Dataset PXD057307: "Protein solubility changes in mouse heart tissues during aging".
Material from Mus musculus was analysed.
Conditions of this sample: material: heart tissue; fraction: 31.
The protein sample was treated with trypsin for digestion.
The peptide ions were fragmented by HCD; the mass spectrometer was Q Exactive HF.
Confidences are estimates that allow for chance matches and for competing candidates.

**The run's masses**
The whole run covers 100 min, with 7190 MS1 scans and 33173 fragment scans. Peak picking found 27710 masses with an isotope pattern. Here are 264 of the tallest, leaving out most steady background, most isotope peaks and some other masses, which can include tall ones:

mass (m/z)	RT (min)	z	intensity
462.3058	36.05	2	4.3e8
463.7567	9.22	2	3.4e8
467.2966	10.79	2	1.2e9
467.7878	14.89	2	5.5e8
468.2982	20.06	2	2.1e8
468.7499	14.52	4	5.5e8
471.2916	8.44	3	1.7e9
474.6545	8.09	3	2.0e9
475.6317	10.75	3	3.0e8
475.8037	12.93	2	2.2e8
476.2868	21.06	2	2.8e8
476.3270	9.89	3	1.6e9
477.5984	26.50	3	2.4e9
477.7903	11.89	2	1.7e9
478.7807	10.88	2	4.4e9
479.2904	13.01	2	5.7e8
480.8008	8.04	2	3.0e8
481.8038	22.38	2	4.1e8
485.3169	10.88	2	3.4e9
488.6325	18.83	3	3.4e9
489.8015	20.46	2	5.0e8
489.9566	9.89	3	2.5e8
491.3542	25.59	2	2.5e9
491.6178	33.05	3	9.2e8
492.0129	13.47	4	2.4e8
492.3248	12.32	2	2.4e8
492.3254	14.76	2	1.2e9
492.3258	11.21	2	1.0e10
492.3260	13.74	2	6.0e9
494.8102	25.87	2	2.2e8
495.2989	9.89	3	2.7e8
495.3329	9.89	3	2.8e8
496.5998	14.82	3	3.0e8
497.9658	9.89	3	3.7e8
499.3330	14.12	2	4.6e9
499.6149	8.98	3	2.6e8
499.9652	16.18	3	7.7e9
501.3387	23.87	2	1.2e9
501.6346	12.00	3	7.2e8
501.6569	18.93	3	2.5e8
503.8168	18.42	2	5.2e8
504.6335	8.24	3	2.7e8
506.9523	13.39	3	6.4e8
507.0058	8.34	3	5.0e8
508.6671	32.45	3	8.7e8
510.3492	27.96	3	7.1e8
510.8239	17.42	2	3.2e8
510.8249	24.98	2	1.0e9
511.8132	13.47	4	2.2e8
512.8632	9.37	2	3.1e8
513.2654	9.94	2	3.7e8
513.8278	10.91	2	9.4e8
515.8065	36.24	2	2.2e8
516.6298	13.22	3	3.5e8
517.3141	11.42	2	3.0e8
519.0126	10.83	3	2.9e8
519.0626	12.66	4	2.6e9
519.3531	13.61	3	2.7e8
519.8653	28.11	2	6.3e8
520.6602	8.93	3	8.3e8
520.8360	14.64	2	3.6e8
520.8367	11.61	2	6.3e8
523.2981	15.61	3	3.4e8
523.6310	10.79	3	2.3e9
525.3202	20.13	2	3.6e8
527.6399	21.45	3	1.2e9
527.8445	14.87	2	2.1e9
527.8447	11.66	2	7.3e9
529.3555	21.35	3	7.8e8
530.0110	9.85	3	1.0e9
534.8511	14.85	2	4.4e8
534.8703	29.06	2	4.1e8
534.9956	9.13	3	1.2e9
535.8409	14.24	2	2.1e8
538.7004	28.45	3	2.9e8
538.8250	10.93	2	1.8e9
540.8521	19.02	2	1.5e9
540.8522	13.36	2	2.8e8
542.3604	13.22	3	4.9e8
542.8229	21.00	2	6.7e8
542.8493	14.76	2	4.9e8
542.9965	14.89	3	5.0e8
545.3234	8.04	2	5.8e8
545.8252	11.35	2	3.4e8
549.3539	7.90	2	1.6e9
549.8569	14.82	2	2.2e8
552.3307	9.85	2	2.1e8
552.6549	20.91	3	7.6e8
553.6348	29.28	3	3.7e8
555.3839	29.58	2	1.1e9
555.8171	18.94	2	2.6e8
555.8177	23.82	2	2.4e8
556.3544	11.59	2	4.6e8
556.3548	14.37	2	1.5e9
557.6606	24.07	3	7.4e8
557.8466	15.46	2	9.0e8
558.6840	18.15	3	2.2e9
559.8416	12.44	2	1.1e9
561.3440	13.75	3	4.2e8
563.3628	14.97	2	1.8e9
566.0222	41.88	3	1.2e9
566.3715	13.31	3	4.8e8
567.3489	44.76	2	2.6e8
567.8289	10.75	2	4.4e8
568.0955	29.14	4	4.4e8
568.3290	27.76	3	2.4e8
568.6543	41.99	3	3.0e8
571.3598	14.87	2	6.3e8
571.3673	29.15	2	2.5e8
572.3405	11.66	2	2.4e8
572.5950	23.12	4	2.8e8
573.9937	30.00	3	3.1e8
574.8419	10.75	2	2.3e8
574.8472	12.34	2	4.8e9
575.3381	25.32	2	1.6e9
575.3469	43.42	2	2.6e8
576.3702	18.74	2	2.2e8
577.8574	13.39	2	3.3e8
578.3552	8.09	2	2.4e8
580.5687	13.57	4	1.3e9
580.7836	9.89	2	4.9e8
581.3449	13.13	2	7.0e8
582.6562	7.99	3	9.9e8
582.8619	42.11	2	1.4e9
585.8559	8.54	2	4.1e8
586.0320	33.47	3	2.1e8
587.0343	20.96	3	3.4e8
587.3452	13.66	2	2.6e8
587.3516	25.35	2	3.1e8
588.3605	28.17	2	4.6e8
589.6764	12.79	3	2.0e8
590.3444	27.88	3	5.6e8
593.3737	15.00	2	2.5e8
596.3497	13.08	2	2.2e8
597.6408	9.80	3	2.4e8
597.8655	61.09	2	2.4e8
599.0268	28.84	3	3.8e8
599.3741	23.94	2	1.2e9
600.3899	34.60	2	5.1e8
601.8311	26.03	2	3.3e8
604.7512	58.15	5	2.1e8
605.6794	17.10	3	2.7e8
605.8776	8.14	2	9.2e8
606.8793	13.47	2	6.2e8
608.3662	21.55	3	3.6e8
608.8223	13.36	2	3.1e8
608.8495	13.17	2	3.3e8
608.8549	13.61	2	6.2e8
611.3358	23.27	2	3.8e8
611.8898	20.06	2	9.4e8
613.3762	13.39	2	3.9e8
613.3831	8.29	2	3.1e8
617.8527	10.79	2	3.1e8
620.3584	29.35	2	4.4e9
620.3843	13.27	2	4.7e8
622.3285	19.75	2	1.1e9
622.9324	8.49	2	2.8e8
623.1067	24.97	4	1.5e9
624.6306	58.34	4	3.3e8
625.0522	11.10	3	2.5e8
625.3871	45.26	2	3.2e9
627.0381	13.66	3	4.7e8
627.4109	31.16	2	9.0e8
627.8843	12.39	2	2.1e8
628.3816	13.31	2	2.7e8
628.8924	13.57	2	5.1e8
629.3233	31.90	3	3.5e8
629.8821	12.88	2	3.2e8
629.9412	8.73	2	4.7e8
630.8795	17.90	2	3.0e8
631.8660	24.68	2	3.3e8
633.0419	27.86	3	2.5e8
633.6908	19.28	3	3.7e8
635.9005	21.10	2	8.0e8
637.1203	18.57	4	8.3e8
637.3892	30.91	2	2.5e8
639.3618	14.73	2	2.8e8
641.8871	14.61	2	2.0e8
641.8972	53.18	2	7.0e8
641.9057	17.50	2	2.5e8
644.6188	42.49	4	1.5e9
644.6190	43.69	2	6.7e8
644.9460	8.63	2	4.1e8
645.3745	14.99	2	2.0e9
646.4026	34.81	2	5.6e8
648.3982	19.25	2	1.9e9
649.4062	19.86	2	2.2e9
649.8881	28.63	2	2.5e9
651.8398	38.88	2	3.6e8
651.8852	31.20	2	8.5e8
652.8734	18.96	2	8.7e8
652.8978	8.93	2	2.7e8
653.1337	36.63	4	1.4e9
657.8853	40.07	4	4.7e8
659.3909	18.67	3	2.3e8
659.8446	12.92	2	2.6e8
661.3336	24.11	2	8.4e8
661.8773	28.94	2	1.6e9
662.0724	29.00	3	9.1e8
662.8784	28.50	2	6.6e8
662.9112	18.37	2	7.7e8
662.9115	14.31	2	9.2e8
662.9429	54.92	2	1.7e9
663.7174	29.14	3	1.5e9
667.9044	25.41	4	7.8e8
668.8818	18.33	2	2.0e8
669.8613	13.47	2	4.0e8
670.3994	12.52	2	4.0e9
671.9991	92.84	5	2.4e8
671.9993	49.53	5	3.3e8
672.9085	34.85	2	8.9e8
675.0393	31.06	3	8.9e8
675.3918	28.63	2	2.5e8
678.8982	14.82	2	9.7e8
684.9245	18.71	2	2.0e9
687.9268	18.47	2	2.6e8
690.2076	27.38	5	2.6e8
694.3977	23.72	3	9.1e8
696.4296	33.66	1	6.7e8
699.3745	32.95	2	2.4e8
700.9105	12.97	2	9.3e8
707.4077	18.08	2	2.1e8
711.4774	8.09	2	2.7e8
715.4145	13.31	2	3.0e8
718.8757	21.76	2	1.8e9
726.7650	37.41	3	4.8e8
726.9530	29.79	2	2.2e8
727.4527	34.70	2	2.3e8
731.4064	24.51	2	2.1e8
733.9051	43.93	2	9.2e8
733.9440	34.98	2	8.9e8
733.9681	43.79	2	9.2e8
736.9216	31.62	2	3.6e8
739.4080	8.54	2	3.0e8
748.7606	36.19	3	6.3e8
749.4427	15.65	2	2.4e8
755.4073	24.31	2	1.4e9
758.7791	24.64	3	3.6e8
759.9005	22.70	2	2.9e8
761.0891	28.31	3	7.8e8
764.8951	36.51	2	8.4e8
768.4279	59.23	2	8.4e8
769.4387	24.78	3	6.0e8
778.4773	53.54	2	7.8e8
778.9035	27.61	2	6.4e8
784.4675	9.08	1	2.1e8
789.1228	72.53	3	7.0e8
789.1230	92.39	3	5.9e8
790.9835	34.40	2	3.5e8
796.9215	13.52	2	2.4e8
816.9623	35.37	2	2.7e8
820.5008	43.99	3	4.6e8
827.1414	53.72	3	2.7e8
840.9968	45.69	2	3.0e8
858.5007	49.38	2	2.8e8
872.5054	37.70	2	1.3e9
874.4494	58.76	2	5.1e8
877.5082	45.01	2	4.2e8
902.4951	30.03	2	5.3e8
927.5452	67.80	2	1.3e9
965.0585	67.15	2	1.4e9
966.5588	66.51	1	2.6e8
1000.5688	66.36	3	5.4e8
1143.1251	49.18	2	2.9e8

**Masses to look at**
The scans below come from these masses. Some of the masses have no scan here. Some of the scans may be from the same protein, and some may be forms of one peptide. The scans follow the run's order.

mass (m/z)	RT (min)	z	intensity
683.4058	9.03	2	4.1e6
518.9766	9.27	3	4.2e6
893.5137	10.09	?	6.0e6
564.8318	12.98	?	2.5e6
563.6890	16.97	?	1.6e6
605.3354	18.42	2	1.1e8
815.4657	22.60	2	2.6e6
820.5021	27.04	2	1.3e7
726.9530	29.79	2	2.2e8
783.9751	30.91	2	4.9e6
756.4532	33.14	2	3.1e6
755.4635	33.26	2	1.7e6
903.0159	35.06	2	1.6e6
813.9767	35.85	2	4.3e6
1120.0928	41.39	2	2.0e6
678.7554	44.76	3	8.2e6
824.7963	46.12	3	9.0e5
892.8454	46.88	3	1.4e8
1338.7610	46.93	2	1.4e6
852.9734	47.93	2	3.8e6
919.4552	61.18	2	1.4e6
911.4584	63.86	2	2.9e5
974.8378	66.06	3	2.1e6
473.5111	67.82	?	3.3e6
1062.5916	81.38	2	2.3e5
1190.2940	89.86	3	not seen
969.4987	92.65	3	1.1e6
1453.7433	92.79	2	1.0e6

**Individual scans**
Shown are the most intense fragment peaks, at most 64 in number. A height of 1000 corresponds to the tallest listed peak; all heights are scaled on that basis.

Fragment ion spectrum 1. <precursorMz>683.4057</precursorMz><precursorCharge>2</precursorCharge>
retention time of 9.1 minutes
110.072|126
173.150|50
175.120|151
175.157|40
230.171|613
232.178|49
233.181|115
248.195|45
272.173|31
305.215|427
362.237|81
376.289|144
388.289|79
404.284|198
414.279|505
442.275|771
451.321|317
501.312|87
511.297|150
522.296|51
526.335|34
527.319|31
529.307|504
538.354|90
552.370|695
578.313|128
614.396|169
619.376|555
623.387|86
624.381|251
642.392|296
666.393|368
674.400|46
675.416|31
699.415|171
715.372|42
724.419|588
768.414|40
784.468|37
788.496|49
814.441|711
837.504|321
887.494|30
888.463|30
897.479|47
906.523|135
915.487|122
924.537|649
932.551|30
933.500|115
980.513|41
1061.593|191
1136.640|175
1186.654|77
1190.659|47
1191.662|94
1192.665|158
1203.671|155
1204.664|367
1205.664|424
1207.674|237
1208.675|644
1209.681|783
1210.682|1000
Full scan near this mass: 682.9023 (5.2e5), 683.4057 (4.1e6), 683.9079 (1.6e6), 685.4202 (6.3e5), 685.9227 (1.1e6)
Hits:
1) [TMTpro]-HSIGDTK[TMTpro] (confident)
Protein: Glutaminase kidney isoform, mitochondrial (Gls, D3Z7P3)
Labelled peaks: imm H = 110.072; whole tag = 305.215; a1 = 414.279; b1 = 442.275; y1 = 451.321; a2 = 501.312; b2-18 = 511.297; b2 = 529.307; y2 = 552.370; a3 = 614.396; b3-18 = 624.381; b3 = 642.392; precursor-18(2+) = 674.400; b4 = 699.415; y4 = 724.419; b5 = 814.441; y5 = 837.504; a6 = 887.494; b6-18 = 897.479; y6-18 = 906.523; b6 = 915.487; y6 = 924.537

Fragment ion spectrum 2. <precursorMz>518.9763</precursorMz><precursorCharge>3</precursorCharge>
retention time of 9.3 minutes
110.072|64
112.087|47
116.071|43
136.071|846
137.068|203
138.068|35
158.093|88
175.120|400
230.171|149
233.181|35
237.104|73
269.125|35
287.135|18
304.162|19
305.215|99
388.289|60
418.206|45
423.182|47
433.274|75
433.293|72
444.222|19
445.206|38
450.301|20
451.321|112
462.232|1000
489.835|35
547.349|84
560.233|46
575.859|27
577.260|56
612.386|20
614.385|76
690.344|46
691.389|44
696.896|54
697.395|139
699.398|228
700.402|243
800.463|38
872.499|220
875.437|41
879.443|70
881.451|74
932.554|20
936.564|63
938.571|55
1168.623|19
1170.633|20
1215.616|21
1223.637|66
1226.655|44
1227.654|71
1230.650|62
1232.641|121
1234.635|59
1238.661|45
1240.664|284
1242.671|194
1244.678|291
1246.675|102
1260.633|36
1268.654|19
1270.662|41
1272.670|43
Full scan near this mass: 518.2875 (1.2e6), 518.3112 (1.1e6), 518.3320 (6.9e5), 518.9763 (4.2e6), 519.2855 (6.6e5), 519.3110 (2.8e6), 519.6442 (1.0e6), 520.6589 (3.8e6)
Hits:
1) [TMTpro]-QK[TMTpro]IDGTER (confident)
Protein: Prolow-density lipoprotein receptor-related protein 1 (Lrp1, Q91ZX7) (or a close relative)
Labelled peaks: imm R-17 = 112.087; y1-17 = 158.093; y1 = 175.120; y2-17 = 287.135; y2 = 304.162; whole tag = 305.215; b1 = 433.274; b2(2+) = 433.293; y4-18 = 444.222; y4-17 = 445.206; y4 = 462.232; b3(2+) = 489.835; b4(2+) = 547.349; y5-17 = 560.233; b5(2+) = 575.859; y5 = 577.260; y6 = 690.344

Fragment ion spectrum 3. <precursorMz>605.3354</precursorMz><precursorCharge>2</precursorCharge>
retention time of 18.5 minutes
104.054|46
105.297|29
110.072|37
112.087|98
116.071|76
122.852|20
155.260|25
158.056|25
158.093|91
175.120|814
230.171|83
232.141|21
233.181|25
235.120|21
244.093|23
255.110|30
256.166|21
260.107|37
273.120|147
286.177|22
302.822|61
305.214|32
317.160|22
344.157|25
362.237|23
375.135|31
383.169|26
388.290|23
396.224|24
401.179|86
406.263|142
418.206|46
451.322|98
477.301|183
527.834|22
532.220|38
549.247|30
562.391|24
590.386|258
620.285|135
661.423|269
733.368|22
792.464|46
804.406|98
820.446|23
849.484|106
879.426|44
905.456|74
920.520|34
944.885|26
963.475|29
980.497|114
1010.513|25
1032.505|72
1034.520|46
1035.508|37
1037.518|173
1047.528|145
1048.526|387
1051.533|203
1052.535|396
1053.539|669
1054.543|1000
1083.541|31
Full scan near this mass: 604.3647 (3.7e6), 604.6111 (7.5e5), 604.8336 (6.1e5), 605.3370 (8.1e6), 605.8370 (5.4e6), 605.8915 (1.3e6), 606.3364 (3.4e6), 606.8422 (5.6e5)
Hits:
1) [TMTpro]-TALAMGADR (confident)
Protein: Electron transfer flavoprotein subunit beta (Etfb, Q9DCW4)
Labelled peaks: imm M = 104.054; imm R-17 = 112.087; y1-17 = 158.093; y1 = 175.120; internal-GAD = 244.093; internal-ALA = 256.166; internal-AMG = 260.107; y2-17 = 273.120; whole tag = 305.214; y3-17 = 344.157; internal-MGAD = 375.135; y4-17 = 401.179; b1 = 406.263; y4 = 418.206; b2 = 477.301; y5-17 = 532.220; y5 = 549.247; a3 = 562.391; b3 = 590.386; y6 = 620.285; b4 = 661.423; y7 = 733.368; b5 = 792.464; y8 = 804.406; b6 = 849.484; b7 = 920.520

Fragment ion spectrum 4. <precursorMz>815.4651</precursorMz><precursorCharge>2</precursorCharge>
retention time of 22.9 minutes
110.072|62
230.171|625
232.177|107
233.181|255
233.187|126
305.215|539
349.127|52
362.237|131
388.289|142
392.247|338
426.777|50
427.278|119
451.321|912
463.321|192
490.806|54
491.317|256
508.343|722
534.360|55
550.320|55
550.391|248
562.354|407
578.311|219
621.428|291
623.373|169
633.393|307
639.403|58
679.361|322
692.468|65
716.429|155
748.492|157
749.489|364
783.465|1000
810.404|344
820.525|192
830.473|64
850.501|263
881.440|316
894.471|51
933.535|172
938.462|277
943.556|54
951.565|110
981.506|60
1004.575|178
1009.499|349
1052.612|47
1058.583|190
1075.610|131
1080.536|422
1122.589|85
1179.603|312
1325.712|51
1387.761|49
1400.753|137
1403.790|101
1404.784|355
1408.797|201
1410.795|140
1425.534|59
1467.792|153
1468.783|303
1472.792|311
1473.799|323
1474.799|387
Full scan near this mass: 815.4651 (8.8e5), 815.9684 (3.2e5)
Hits:
1) [TMTpro]-GSETMAGAAVK[TMTpro] (confident)
Protein: NAD(P)H-hydrate epimerase (Naxe, Q8K4Z3)
Labelled peaks: whole tag = 305.215; b1 = 362.237; y1 = 451.321; a3 = 550.320; y2 = 550.391; b3 = 578.311; y3 = 621.428; b4 = 679.361; y4 = 692.468; y5 = 749.489; b5 = 810.404; y6 = 820.525; b6 = 881.440; b7 = 938.462; y7 = 951.565; a8 = 981.506; b8 = 1009.499; y8 = 1052.612; b9 = 1080.536; b10 = 1179.603

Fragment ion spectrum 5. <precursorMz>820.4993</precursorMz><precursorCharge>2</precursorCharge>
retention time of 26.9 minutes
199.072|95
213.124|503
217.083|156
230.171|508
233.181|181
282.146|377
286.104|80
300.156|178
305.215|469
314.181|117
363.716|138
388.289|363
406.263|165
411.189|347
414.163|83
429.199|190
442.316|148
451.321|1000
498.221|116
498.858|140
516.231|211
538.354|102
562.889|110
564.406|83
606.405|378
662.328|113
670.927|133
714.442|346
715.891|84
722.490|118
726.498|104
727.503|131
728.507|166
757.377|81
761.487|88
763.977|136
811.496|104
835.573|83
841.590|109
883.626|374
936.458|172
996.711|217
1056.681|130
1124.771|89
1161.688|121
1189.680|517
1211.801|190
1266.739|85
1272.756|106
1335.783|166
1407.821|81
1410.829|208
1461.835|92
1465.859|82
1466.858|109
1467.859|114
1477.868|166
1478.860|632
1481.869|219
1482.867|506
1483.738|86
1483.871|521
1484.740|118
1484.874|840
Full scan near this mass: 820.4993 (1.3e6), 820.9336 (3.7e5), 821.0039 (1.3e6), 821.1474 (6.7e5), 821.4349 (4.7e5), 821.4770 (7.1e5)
Hits:
1) [Acetyl]-AVSESQLK[TMTpro]K[TMTpro] (confident)
Protein: Tumor susceptibility gene 101 protein (Tsg101, Q61187)
Labelled peaks: internal-SE-18 = 199.072; b2 = 213.124; internal-SE = 217.083; b3-18 = 282.146; b3 = 300.156; whole tag = 305.215; b4-18 = 411.189; b4 = 429.199; y1 = 451.321; b5-18 = 498.221; b5 = 516.231; y4(2+) = 562.889; y5(2+) = 606.405; y6(2+) = 670.927; y7(2+) = 714.442; b7 = 757.377; internal-SQLK[TMTpro] = 761.487; y8(2+) = 763.977; precursor-18(2+) = 811.496; y2 = 883.626; y3 = 996.711; y4 = 1124.771; a8 = 1161.688; b8 = 1189.680; y5 = 1211.801

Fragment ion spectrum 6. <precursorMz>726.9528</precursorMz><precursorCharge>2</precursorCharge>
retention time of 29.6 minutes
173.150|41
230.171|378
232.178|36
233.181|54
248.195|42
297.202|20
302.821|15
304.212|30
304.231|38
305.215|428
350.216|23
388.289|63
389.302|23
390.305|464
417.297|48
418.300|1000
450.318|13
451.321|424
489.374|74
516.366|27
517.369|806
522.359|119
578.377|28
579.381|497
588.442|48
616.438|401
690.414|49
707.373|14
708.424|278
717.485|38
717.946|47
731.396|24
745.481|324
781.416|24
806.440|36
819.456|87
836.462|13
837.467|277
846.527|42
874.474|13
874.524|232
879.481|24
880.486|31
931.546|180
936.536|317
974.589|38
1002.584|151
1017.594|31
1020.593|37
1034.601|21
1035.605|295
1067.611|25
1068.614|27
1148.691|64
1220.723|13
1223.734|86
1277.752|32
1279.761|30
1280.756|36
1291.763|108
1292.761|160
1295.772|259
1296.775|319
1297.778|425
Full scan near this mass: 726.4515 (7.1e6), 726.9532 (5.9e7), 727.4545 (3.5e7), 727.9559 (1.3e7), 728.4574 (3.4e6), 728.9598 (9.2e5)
Hits:
1) [TMTpro]-IVVEEGAK[TMTpro] (confident)
Protein: Pyruvate dehydrogenase protein X component, mitochondrial (Pdhx, Q8BKZ9)
Labelled peaks: whole tag = 305.215; a1 = 390.305; b1 = 418.300; y1 = 451.321; a2 = 489.374; b2 = 517.369; y2 = 522.359; y3 = 579.381; a3 = 588.442; b3 = 616.438; y4-18 = 690.414; y4 = 708.424; a4 = 717.485; precursor-18(2+) = 717.946; b4 = 745.481; y5-18 = 819.456; y5 = 837.467; a5 = 846.527; b5 = 874.524; b6 = 931.546; y6 = 936.536; a7 = 974.589; b7 = 1002.584; y7-18 = 1017.594; y7 = 1035.605

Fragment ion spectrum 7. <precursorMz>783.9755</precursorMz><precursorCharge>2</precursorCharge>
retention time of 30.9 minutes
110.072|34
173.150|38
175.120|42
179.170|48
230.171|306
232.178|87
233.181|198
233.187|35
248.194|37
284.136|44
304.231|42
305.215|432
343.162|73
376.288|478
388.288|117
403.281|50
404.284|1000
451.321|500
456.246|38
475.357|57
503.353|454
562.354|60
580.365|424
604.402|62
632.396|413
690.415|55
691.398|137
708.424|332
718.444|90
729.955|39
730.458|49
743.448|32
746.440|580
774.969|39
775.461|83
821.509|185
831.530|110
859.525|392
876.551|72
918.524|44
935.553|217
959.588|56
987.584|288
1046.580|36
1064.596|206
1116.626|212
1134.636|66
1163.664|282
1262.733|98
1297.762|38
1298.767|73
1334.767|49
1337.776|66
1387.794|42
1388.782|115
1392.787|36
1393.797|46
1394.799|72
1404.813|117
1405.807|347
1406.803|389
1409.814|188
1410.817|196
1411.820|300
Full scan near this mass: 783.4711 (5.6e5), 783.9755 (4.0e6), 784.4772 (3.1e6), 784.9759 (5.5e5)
Hits:
1) [TMTpro]-VVENLQEK[TMTpro] (confident)
Protein: Junctional cadherin 5-associated protein (Jcad, Q5DTX6)
Labelled peaks: whole tag = 305.215; internal-VEN = 343.162; a1 = 376.288; b1 = 404.284; y1 = 451.321; internal-VENL = 456.246; a2 = 475.357; b2 = 503.353; y2-18 = 562.354; y2 = 580.365; a3 = 604.402; b3 = 632.396; y3-18 = 690.415; y3-17 = 691.398; y3 = 708.424; a4 = 718.444; b4 = 746.440; precursor-18(2+) = 774.969; precursor-17(2+) = 775.461; y4 = 821.509; a5 = 831.530; b5 = 859.525; y5-17 = 918.524; y5 = 935.553; a6 = 959.588; b6 = 987.584; y6-18 = 1046.580; y6 = 1064.596; b7 = 1116.626; y7 = 1163.664

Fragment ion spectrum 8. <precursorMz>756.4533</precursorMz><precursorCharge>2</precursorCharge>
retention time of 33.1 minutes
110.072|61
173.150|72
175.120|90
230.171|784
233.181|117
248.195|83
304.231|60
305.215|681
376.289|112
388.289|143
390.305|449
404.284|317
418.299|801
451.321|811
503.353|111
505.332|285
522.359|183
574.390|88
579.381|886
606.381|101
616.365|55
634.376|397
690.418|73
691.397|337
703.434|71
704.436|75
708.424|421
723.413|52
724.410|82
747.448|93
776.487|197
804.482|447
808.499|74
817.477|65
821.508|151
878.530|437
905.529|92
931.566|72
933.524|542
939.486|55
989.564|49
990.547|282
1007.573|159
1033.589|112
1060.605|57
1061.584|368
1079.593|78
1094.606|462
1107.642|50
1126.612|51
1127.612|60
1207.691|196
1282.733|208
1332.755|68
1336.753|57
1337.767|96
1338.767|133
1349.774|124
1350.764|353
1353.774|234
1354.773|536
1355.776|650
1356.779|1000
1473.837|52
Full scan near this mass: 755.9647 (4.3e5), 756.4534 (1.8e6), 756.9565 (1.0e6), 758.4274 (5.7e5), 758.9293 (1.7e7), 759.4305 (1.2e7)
Hits:
1) [TMTpro]-LSEGLEGAK[TMTpro] (confident)
Protein: Nondiscriminating glutamyl-tRNA synthetase EARS2, mitochondrial (Ears2, Q9CXJ1)
Labelled peaks: whole tag = 305.215; a1 = 390.305; b1 = 418.299; y1 = 451.321; b2 = 505.332; y2 = 522.359; y3 = 579.381; a3 = 606.381; b3-18 = 616.365; b3 = 634.376; y4-18 = 690.418; b4 = 691.397; y4 = 708.424; precursor-18(2+) = 747.448; a5 = 776.487; b5 = 804.482; y5 = 821.508; y6 = 878.530; a6 = 905.529; b6 = 933.524; y7-18 = 989.564; b7 = 990.547; y7 = 1007.573; a8 = 1033.589; b8 = 1061.584; y8 = 1094.606

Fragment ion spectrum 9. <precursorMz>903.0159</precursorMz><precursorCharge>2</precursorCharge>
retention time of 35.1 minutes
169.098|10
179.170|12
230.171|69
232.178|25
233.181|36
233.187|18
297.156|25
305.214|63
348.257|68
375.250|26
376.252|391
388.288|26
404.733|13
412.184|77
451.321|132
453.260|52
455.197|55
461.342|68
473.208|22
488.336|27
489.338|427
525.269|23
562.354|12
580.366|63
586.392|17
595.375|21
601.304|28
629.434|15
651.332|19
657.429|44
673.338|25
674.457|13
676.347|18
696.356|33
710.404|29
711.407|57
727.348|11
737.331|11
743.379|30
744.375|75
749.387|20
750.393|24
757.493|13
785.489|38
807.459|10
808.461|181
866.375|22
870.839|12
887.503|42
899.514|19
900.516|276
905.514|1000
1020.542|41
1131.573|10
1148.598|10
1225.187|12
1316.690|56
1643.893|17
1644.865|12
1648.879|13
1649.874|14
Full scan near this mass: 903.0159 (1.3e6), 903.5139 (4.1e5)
Hits:
1) [TMTpro]-ALPAQDPPMEK[TMTpro] (confident)
Protein: Heat shock protein beta-7 (Hspb7, P35385)
Labelled peaks: internal-PA = 169.098; internal-PAQ = 297.156; whole tag = 305.214; a1 = 348.257; b1 = 376.252; internal-PAQD = 412.184; y1 = 451.321; y5(2+) = 453.260; internal-PPME = 455.197; a2 = 461.342; b2 = 489.338; y2-18 = 562.354; y2 = 580.366; b3 = 586.392; a4 = 629.434; b4 = 657.429; y3 = 711.407; a5 = 757.493; b5 = 785.489; y4 = 808.461; y5-18 = 887.503; b6 = 900.516; y5 = 905.514; y6 = 1020.542; y7-17 = 1131.573; y7 = 1148.598; y9 = 1316.690

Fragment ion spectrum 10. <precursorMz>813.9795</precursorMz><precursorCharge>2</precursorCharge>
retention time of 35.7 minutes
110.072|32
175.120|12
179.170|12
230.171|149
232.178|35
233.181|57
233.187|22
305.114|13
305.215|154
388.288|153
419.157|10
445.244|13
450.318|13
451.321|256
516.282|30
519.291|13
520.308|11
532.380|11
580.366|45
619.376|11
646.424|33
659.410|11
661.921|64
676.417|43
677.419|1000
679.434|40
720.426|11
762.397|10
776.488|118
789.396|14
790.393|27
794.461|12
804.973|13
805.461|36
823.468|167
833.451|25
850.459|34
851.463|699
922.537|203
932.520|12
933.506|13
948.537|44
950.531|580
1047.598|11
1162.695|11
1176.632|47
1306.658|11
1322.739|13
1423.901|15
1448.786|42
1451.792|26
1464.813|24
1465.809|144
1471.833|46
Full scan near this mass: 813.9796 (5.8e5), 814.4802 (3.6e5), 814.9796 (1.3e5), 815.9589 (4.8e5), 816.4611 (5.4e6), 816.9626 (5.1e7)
Hits:
1) [TMTpro]-SQVTLDVEK[TMTpro] (fairly confident)
Protein: GRIP and coiled-coil domain-containing protein 1 (Gcc1, Q9D4H2)
Labelled peaks: whole tag = 305.215; y1 = 451.321; b2 = 520.308; y2 = 580.366; b3 = 619.376; y3 = 679.434; b4 = 720.426; y4 = 794.461; precursor-18(2+) = 804.973; b6 = 948.537; b7 = 1047.598

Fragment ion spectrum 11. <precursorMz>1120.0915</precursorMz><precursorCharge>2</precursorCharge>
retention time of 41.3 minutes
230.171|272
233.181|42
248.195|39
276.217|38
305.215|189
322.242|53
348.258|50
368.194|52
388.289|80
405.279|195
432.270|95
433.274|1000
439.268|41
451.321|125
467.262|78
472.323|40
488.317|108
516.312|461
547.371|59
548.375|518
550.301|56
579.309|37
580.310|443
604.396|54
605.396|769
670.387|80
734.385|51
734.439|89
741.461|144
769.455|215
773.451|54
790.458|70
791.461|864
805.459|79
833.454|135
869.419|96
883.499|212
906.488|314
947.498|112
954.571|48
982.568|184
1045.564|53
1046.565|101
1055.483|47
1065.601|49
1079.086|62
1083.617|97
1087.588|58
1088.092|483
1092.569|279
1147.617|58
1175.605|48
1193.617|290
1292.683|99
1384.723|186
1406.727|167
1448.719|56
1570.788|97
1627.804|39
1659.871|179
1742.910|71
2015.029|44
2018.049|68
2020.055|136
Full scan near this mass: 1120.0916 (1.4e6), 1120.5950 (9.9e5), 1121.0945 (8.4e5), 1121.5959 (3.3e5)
Hits:
1) [TMTpro]-QM[Oxidation]PGVNVTWDGEGPK[TMTpro] (confident)
Protein: Pyruvate dehydrogenase protein X component, mitochondrial (Pdhx, Q8BKZ9)
Labelled peaks: whole tag = 305.215; internal-PGVN = 368.194; a1 = 405.279; b1 = 433.274; y1 = 451.321; internal-PGVNV = 467.262; b2-64 = 516.312; y2 = 548.375; b2 = 580.310; y3 = 605.396; b4-64 = 670.387; b4 = 734.385; y4 = 734.439; b5-64 = 769.455; y5-18 = 773.451; y5 = 791.461; a5 = 805.459; b5 = 833.454; b6-64 = 883.499; y6 = 906.488; b6 = 947.498; b7-64 = 982.568; b7 = 1046.565; b8-64 = 1083.617; precursor-64(2+) = 1088.092; y7 = 1092.569; b8 = 1147.617; y8-18 = 1175.605; y8 = 1193.617; y9 = 1292.683; b10-64 = 1384.723; y10 = 1406.727; b10 = 1448.719; b12-64 = 1570.788; b13-64 = 1627.804; y13 = 1659.871; y14-64 = 1742.910

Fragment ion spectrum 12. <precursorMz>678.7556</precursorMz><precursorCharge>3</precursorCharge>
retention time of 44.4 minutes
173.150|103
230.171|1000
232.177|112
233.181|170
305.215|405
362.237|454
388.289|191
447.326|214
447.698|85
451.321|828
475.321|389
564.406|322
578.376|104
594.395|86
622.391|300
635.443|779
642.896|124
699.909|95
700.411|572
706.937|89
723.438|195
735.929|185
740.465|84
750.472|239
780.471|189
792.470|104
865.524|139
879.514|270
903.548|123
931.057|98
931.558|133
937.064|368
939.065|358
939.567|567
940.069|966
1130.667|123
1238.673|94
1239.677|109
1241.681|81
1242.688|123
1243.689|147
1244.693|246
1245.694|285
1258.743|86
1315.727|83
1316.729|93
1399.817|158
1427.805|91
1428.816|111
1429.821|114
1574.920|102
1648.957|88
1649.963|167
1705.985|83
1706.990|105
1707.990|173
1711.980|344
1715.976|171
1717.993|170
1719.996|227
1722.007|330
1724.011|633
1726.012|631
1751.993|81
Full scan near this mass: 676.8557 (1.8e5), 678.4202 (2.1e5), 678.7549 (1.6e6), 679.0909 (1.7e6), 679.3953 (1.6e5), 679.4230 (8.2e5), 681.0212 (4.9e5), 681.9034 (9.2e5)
Hits:
1) [TMTpro]-GIFTK[TMTpro]EDALK[TMTpro] (confident)
Protein: Pyruvate dehydrogenase protein X component, mitochondrial (Pdhx, Q8BKZ9)
Labelled peaks: whole tag = 305.215; b1 = 362.237; a2 = 447.326; y1 = 451.321; b2 = 475.321; y2 = 564.406; b5(2+) = 578.376; a3 = 594.395; b3 = 622.391; y3 = 635.443; b6(2+) = 642.896; b7(2+) = 700.411; y7(2+) = 706.937; b4 = 723.438; b8(2+) = 735.929; y4 = 750.472; y8(2+) = 780.471; b9(2+) = 792.470; y5 = 879.514; b7 = 1399.817

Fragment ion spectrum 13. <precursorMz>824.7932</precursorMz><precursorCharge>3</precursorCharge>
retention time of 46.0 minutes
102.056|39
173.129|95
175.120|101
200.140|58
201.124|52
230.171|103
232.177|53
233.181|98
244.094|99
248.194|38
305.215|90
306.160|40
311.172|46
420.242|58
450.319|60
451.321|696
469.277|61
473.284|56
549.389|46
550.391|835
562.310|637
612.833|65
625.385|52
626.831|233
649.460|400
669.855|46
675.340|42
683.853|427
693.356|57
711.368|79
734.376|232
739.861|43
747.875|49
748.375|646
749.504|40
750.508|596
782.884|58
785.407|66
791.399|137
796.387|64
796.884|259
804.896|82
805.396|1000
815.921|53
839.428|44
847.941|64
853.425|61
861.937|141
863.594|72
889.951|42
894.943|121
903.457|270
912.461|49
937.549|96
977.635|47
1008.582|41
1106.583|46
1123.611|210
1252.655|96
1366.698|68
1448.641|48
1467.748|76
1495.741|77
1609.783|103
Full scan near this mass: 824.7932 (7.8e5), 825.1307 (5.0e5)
Hits:
1) [TMTpro]-RVTFEADENENITVVK[TMTpro] (confident)
Protein: MICOS complex subunit Mic19 (Chchd3, Q9CRB9)
Labelled peaks: imm E = 102.056; internal-VT-28 = 173.129; internal-VT = 201.124; internal-EN = 244.094; whole tag = 305.215; y1 = 451.321; b5(2+) = 469.277; y2 = 550.391; b7(2+) = 562.310; b8(2+) = 626.831; y3 = 649.460; b9-17(2+) = 675.340; b9(2+) = 683.853; b10-17(2+) = 739.861; b10(2+) = 748.375; y4 = 750.508; b11-18(2+) = 796.387; b11-17(2+) = 796.884; b11(2+) = 805.396; b12-17(2+) = 853.425; b12(2+) = 861.937; y5 = 863.594; b13-18(2+) = 903.457; b13(2+) = 912.461; b5 = 937.549; y6 = 977.635; b6 = 1008.582; b7-17 = 1106.583; b7 = 1123.611; b8 = 1252.655; b9 = 1366.698; a10 = 1467.748; b10 = 1495.741; b11 = 1609.783

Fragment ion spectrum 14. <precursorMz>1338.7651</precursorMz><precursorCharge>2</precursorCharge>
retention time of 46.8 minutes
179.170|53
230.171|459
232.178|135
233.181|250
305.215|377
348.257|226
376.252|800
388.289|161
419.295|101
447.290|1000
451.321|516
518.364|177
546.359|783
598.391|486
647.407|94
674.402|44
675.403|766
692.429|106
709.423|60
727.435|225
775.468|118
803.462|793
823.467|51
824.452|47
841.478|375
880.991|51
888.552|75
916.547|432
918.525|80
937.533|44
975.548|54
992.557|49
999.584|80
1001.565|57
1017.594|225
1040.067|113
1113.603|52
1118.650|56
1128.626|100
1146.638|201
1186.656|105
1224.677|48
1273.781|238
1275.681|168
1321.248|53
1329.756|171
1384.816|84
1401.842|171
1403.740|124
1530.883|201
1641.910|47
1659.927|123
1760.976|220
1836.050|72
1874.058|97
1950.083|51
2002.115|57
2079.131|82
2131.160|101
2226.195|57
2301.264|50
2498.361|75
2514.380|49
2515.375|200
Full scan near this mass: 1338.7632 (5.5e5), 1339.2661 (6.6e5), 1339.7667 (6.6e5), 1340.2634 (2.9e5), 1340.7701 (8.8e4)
Hits:
1) [TMTpro]-AAVEQLTEEQK[TMTpro]NEFK[TMTpro] (confident)
Protein: Troponin C, slow skeletal and cardiac muscles (Tnnc1, P19123)
Labelled peaks: whole tag = 305.215; a1 = 348.257; b1 = 376.252; a2 = 419.295; b2 = 447.290; y1 = 451.321; a3 = 518.364; b3 = 546.359; y2 = 598.391; a4 = 647.407; b4 = 675.403; y3-18 = 709.423; y3 = 727.435; a5 = 775.468; b5 = 803.462; y4-18 = 823.467; y4-17 = 824.452; y4 = 841.478; y9(2+) = 880.991; a6 = 888.552; b6 = 916.547; b11(2+) = 918.525; y10(2+) = 937.533; b12(2+) = 975.548; y11-18(2+) = 992.557; b7-18 = 999.584; y11(2+) = 1001.565; b7 = 1017.594; b13(2+) = 1040.067; b14(2+) = 1113.603; b8-18 = 1128.626; b8 = 1146.638; y5 = 1273.781; b9 = 1275.681; precursor-18(2+) = 1329.756; y6-17 = 1384.816; y6 = 1401.842; b10 = 1403.740; y7 = 1530.883; y8-18 = 1641.910; y8 = 1659.927; y9 = 1760.976; b11 = 1836.050; y10 = 1874.058; b12 = 1950.083; y11 = 2002.115; b13 = 2079.131; y12 = 2131.160; b14 = 2226.195; y14 = 2301.264

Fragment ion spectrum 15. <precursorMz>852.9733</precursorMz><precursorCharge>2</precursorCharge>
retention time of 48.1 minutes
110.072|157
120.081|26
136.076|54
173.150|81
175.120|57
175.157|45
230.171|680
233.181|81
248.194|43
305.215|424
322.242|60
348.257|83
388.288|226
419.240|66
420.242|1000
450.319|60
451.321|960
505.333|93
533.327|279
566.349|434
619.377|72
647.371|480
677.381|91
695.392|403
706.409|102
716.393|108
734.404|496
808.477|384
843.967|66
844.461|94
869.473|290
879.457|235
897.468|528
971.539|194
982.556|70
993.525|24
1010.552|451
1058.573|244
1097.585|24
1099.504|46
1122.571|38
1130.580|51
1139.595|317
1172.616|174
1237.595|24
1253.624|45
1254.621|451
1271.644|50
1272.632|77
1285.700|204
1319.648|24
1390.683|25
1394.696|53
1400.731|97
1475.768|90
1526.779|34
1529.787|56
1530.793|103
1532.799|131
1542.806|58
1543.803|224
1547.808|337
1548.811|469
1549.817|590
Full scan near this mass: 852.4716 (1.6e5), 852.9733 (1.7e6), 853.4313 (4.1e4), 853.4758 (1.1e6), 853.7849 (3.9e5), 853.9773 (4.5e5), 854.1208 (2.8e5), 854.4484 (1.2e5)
Hits:
1) [TMTpro]-DLNSYLEDK[TMTpro] (confident)
Protein: Eukaryotic translation elongation factor 1 epsilon-1 (Eef1e1, Q9D1M4)
Labelled peaks: imm Y = 136.076; whole tag = 305.215; b1 = 420.242; y1 = 451.321; a2 = 505.333; b2 = 533.327; y2 = 566.349; a3 = 619.377; b3 = 647.371; y3-18 = 677.381; y3 = 695.392; a4 = 706.409; b4-18 = 716.393; b4 = 734.404; y4 = 808.477; precursor-18(2+) = 843.967; precursor-17(2+) = 844.461; a5 = 869.473; b5-18 = 879.457; b5 = 897.468; y5 = 971.539; a6 = 982.556; b6-17 = 993.525; b6 = 1010.552; y6 = 1058.573; b7-17 = 1122.571; b7 = 1139.595; y7 = 1172.616; b8-17 = 1237.595; b8 = 1254.621; y8 = 1285.700

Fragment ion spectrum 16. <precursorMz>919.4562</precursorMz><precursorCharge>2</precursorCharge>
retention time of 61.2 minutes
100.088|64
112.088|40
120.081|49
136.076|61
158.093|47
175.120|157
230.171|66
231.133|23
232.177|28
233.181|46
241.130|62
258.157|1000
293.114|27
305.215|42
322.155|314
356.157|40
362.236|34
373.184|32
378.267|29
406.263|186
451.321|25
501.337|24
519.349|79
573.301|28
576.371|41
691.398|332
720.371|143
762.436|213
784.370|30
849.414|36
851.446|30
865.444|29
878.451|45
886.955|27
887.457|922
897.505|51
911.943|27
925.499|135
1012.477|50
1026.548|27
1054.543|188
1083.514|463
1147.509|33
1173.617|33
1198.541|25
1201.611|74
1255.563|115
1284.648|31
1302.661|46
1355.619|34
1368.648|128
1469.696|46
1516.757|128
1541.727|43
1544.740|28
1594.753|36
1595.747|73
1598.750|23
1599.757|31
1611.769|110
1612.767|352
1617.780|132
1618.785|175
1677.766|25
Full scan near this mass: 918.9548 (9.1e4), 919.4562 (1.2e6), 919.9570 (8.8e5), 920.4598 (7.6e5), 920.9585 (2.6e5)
Hits:
1) [TMTpro]-TLGDAYEFTVDM[Oxidation]R (confident)
Protein: Heat shock protein beta-7 (Hspb7, P35385)
Labelled peaks: imm R-17 = 112.088; imm F = 120.081; imm Y = 136.076; y1-17 = 158.093; y1 = 175.120; y2-64 = 258.157; whole tag = 305.215; y2 = 322.155; y3-64 = 373.184; a1 = 378.267; b1 = 406.263; b2-18 = 501.337; b2 = 519.349; y5-64 = 573.301; b3 = 576.371; b4 = 691.398; y6-64 = 720.371; b5 = 762.436; y6 = 784.370; y7-64 = 849.414; precursor-64(2+) = 887.457; a6 = 897.505; b6 = 925.499; y8-64 = 1012.477; a7 = 1026.548; b7 = 1054.543; y9-64 = 1083.514; y9 = 1147.509; a8 = 1173.617; y10-64 = 1198.541; b8 = 1201.611; y11-64 = 1255.563; b9-18 = 1284.648; b9 = 1302.661; y12-64 = 1368.648; b11 = 1516.757

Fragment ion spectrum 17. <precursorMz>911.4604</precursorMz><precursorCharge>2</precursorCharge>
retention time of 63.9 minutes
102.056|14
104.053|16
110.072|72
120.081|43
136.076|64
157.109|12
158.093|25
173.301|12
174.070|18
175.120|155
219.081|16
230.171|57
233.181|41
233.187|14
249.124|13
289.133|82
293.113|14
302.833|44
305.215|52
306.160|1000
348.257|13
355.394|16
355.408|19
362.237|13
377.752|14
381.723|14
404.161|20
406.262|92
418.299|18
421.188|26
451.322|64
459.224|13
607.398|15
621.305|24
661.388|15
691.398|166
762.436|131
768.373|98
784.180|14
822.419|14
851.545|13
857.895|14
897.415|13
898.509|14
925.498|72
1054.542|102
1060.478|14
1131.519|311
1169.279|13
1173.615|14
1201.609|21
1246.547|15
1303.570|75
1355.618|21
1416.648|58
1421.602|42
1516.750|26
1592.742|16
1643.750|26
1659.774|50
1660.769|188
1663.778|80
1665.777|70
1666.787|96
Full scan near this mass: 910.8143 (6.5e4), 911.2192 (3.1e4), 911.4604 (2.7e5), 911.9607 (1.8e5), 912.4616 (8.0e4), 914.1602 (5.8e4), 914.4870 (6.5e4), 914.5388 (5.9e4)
Against scan 16, this peptide measures about 15.99 Da lighter. The peaks in common include that scan's b1, b4, b5, b6, b7, b8, b11 and y1. Shifted by that mass: scan 16's y2 to 306.160, y6 to 768.373, y9 to 1131.519.
Hits:
1) [TMTpro]-TLGDAYEFTVDMR (confident)
Protein: Heat shock protein beta-7 (Hspb7, P35385)
Labelled peaks: imm E = 102.056; imm M = 104.053; imm F = 120.081; imm Y = 136.076; y1-18 = 157.109; y1-17 = 158.093; y1 = 175.120; internal-FT = 249.124; y2-17 = 289.133; internal-YE = 293.113; whole tag = 305.215; y2 = 306.160; y3-17 = 404.161; b1 = 406.262; y3 = 421.188; y5 = 621.305; b4 = 691.398; b5 = 762.436; y6 = 768.373; y7 = 897.415; b6 = 925.498; b7 = 1054.542; y8 = 1060.478; y9 = 1131.519; a8 = 1173.615; b8 = 1201.609; y10 = 1246.547; y11 = 1303.570; y12 = 1416.648; b11 = 1516.750

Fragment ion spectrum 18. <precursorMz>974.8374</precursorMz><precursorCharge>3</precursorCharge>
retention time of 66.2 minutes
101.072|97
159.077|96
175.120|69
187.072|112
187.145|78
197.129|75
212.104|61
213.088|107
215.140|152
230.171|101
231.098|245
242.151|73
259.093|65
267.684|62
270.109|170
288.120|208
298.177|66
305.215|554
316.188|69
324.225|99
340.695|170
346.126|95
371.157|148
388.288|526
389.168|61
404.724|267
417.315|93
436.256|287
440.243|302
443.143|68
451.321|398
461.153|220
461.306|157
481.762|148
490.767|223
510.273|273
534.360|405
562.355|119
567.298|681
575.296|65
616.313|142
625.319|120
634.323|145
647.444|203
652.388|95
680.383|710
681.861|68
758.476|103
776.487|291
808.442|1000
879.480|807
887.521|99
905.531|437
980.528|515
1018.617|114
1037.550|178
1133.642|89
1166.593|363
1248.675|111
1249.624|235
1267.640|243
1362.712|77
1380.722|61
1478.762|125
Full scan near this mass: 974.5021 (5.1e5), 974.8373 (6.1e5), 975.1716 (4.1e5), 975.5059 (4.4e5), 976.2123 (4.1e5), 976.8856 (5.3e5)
Hits:
1) [TMTpro]-MMLQATGETITEDDIEELM[Oxidation]K[TMTpro] (fairly confident)
Protein: Troponin C, slow skeletal and cardiac muscles (Tnnc1, P19123)
Labelled peaks: imm Q = 101.072; internal-TG = 159.077; internal-GE = 187.072; internal-TI-28 = 187.145; internal-TI-18 = 197.129; internal-ET-18 = 213.088; internal-TI = 215.140; internal-ET = 231.098; internal-LQ = 242.151; internal-EE = 259.093; internal-TGE-18 = 270.109; internal-TGE = 288.120; internal-TIT-18 = 298.177; whole tag = 305.215; internal-TIT = 316.188; internal-TED = 346.126; internal-TGET = 389.168; b1 = 436.256; y1 = 451.321; internal-TEDD = 461.153; y2-64 = 534.360; b2 = 567.298; y3-64 = 647.444; a3 = 652.388; b3 = 680.383; y4-64 = 776.487; b4 = 808.442; b5 = 879.480; y5-64 = 905.531; b6 = 980.528; y6-64 = 1018.617; b7 = 1037.550; y7-64 = 1133.642; b8 = 1166.593; y8-64 = 1248.675; b9-18 = 1249.624; b9 = 1267.640; b10-18 = 1362.712; b10 = 1380.722; y10-64 = 1478.762

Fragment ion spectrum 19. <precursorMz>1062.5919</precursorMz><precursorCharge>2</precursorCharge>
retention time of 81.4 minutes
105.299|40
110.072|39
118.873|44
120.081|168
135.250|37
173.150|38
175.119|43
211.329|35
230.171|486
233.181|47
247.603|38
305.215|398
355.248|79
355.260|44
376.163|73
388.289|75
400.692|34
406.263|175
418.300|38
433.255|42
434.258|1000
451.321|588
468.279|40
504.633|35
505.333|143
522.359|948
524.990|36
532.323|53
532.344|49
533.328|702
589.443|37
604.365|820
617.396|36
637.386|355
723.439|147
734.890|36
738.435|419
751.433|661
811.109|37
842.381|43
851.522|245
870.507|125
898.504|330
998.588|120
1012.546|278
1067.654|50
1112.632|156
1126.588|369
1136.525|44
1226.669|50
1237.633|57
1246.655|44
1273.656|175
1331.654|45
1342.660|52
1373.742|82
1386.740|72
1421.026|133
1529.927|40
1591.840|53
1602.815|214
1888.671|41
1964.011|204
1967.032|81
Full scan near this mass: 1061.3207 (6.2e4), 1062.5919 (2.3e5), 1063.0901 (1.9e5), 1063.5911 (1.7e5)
Hits:
1) [TMTpro]-EVAFFNNFLTDAK[TMTpro] (confident)
Protein: Serrate RNA effector molecule homolog (Srrt, Q99MR6)
Labelled peaks: imm F = 120.081; whole tag = 305.215; internal-FNN = 376.163; a1 = 406.263; b1 = 434.258; y1 = 451.321; a2 = 505.333; y2 = 522.359; b2 = 533.328; b3 = 604.365; y3 = 637.386; a4 = 723.439; y4 = 738.435; b4 = 751.433; y5 = 851.522; a5 = 870.507; b5 = 898.504; y6 = 998.588; b6 = 1012.546; y7 = 1112.632; b7 = 1126.588; y8 = 1226.669; b8 = 1273.656; y9 = 1373.742; b9 = 1386.740; y11 = 1591.840; b11 = 1602.815

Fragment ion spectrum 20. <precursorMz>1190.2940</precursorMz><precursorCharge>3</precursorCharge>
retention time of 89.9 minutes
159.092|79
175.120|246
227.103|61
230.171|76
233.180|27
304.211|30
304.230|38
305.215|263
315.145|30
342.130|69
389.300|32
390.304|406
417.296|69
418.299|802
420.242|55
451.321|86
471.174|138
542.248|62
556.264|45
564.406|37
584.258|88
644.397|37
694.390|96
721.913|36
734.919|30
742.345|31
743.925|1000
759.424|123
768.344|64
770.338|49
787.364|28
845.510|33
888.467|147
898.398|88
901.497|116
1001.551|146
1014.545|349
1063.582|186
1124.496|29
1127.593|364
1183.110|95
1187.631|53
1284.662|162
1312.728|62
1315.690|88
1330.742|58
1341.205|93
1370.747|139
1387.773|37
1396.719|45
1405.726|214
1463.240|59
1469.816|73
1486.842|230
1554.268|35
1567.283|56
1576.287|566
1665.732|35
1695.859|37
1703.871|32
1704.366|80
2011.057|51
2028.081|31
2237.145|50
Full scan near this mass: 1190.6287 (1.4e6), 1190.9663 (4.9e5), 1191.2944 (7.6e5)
Hits:
1) [TMTpro]-IPEDEIWQPEPESLDVPARPITSTFLER (fairly confident)
Protein: Amine oxidase [flavin-containing] B (Maob, Q8BW75)
Labelled peaks: imm W = 159.092; y1 = 175.120; internal-PE = 227.103; whole tag = 305.215; internal-WQ = 315.145; internal-PED = 342.130; a1 = 390.304; b1 = 418.299; internal-PEDE = 471.174; internal-PESLD = 542.248; internal-PEDEI = 584.258; b3 = 644.397; y12(2+) = 694.390; y13-18(2+) = 734.919; y13(2+) = 743.925; b4 = 759.424; internal-PEDEIW = 770.338; b5 = 888.467; y16(2+) = 901.497; b6 = 1001.551; y18(2+) = 1014.545; y9 = 1063.582; y20(2+) = 1127.593; y21-17(2+) = 1183.110; b7 = 1187.631; y22(2+) = 1284.662; b8 = 1315.690; y23(2+) = 1341.205; y12-17 = 1370.747; y12 = 1387.773; y24-18(2+) = 1396.719; y24(2+) = 1405.726; y25(2+) = 1463.240; y13-17 = 1469.816; y13 = 1486.842; y27-18(2+) = 1567.283; y27(2+) = 1576.287; y18-17 = 2011.057; y18 = 2028.081; y20-17 = 2237.145

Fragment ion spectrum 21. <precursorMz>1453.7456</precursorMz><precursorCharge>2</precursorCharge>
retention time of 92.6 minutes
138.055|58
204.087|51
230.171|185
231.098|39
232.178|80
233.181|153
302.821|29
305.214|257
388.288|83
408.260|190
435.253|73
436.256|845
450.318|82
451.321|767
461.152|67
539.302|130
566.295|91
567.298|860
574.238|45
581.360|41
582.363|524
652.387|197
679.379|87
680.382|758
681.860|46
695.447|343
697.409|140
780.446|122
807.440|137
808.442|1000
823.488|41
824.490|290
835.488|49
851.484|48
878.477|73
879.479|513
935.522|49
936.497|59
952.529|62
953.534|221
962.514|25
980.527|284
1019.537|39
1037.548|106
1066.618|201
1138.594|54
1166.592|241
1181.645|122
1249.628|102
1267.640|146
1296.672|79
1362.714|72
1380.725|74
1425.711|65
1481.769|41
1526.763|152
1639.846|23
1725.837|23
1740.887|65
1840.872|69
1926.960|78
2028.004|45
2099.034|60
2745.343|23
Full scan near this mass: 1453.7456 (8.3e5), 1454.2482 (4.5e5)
Relative to scan 18, this peptide measures about 16.01 Da lighter. Shared peaks include scan 18's b4, b5, b6, b7, b8, b9, b10 and y1.
Hits:
1) [TMTpro]-MMLQATGETITEDDIEELMK[TMTpro] (confident)
Protein: Troponin C, slow skeletal and cardiac muscles (Tnnc1, P19123)
Labelled peaks: internal-ET = 231.098; whole tag = 305.214; a1 = 408.260; b1 = 436.256; y1 = 451.321; internal-TEDD = 461.152; a2 = 539.302; b2 = 567.298; y2 = 582.363; a3 = 652.387; b3 = 680.382; y3 = 695.447; a4 = 780.446; b4 = 808.442; y4 = 824.490; a5 = 851.484; b5 = 879.479; y5-18 = 935.522; a6 = 952.529; y5 = 953.534; b6-18 = 962.514; b6 = 980.527; b7-18 = 1019.537; b7 = 1037.548; y6 = 1066.618; a8 = 1138.594; b8 = 1166.592; y7 = 1181.645; b9-18 = 1249.628; b9 = 1267.640; y8 = 1296.672; b10-18 = 1362.714; b10 = 1380.725; y9 = 1425.711; b11 = 1481.769; y10 = 1526.763; y11 = 1639.846; b13 = 1725.837; y12 = 1740.887; b14 = 1840.872; y14 = 1926.960; y15 = 2028.004; y16 = 2099.034

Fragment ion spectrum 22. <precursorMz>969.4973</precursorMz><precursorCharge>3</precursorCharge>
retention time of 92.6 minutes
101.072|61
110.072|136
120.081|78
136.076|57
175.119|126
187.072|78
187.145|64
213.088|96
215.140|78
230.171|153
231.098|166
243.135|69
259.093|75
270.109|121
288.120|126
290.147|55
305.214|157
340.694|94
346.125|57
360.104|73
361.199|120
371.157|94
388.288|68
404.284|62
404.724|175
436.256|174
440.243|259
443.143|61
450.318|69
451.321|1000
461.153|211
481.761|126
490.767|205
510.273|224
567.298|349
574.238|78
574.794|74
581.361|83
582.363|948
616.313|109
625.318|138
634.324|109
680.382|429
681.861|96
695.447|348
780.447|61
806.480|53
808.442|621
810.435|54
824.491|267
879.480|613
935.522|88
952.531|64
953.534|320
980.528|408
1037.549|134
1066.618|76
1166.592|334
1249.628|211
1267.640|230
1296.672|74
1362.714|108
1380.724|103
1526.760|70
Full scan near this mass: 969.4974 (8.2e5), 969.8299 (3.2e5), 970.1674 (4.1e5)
Same neutral mass as scan 21, in a different charge state and at about the same time. Recurring here: that scan's y1, y2, y3, y4, y5, y6, y8 and y10.
Hits:
1) [TMTpro]-MMLQATGETITEDDIEELMK[TMTpro] (confident)
Protein: Troponin C, slow skeletal and cardiac muscles (Tnnc1, P19123)
Labelled peaks: imm Q = 101.072; internal-GE = 187.072; internal-TI-28 = 187.145; internal-ET-18 = 213.088; internal-TI = 215.140; internal-ET = 231.098; internal-IE = 243.135; internal-EE = 259.093; internal-TGE-18 = 270.109; internal-TGE = 288.120; whole tag = 305.214; internal-TED = 346.125; internal-EDD = 360.104; b1 = 436.256; y1 = 451.321; internal-TEDD = 461.153; b2 = 567.298; y2 = 582.363; b3 = 680.382; y3 = 695.447; a4 = 780.447; y4-18 = 806.480; b4 = 808.442; y4 = 824.491; b5 = 879.480; y5-18 = 935.522; a6 = 952.531; y5 = 953.534; b6 = 980.528; b7 = 1037.549; y6 = 1066.618; b8 = 1166.592; b9-18 = 1249.628; b9 = 1267.640; y8 = 1296.672; b10-18 = 1362.714; b10 = 1380.724; y10 = 1526.760

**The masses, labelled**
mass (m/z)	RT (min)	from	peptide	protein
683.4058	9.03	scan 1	[TMTpro]-HSIGDTK[TMTpro]	Gls
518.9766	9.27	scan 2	[TMTpro]-QK[TMTpro]IDGTER	Lrp1 (or a close relative)
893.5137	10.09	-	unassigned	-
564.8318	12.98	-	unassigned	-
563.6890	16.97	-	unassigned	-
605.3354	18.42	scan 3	[TMTpro]-TALAMGADR	Etfb
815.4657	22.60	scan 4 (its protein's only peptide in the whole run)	[TMTpro]-GSETMAGAAVK[TMTpro]	Naxe (rests on one peptide)
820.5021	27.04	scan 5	[Acetyl]-AVSESQLK[TMTpro]K[TMTpro]	Tsg101
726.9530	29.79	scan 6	[TMTpro]-IVVEEGAK[TMTpro]	Pdhx
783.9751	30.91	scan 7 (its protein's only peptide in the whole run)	[TMTpro]-VVENLQEK[TMTpro]	Jcad (rests on one peptide)
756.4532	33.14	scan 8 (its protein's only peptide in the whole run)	[TMTpro]-LSEGLEGAK[TMTpro]	Ears2 (rests on one peptide)
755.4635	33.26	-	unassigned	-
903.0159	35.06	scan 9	[TMTpro]-ALPAQDPPMEK[TMTpro]	Hspb7
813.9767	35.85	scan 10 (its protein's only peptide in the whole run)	[TMTpro]-SQVTLDVEK[TMTpro]	Gcc1 (rests on one peptide)
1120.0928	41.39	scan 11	[TMTpro]-QM[Oxidation]PGVNVTWDGEGPK[TMTpro]	Pdhx
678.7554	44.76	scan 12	[TMTpro]-GIFTK[TMTpro]EDALK[TMTpro]	Pdhx
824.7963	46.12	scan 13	[TMTpro]-RVTFEADENENITVVK[TMTpro]	Chchd3
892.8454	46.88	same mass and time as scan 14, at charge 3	[TMTpro]-AAVEQLTEEQK[TMTpro]NEFK[TMTpro]	Tnnc1
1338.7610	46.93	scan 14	[TMTpro]-AAVEQLTEEQK[TMTpro]NEFK[TMTpro]	Tnnc1
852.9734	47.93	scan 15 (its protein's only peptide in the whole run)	[TMTpro]-DLNSYLEDK[TMTpro]	Eef1e1 (rests on one peptide)
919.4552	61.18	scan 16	[TMTpro]-TLGDAYEFTVDM[Oxidation]R	Hspb7
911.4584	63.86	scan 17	[TMTpro]-TLGDAYEFTVDMR	Hspb7
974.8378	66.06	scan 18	[TMTpro]-MMLQATGETITEDDIEELM[Oxidation]K[TMTpro]	Tnnc1
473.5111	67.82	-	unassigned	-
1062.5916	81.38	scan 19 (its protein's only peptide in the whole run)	[TMTpro]-EVAFFNNFLTDAK[TMTpro]	Srrt (rests on one peptide)
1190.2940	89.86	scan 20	[TMTpro]-IPEDEIWQPEPESLDVPARPITSTFLER	Maob
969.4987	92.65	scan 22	[TMTpro]-MMLQATGETITEDDIEELMK[TMTpro]	Tnnc1
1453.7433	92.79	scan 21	[TMTpro]-MMLQATGETITEDDIEELMK[TMTpro]	Tnnc1

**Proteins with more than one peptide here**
- Scans 6, 11 and 12: 3 peptides of Pyruvate dehydrogenase protein X component, mitochondrial (Pdhx, Q8BKZ9). These scans cover residues 113-120, 209-218 and 342-356 of its 501 residues.
- Scans 9, 16 and 17: 2 peptides of Heat shock protein beta-7 (Hspb7, P35385). These scans cover residues 32-42 and 76-88 of its 169 residues.
- Scans 14, 18, 21 and 22: 2 peptides of Troponin C, slow skeletal and cardiac muscles (Tnnc1, P19123). These scans cover residues 7-21 and 119-138 of its 161 residues.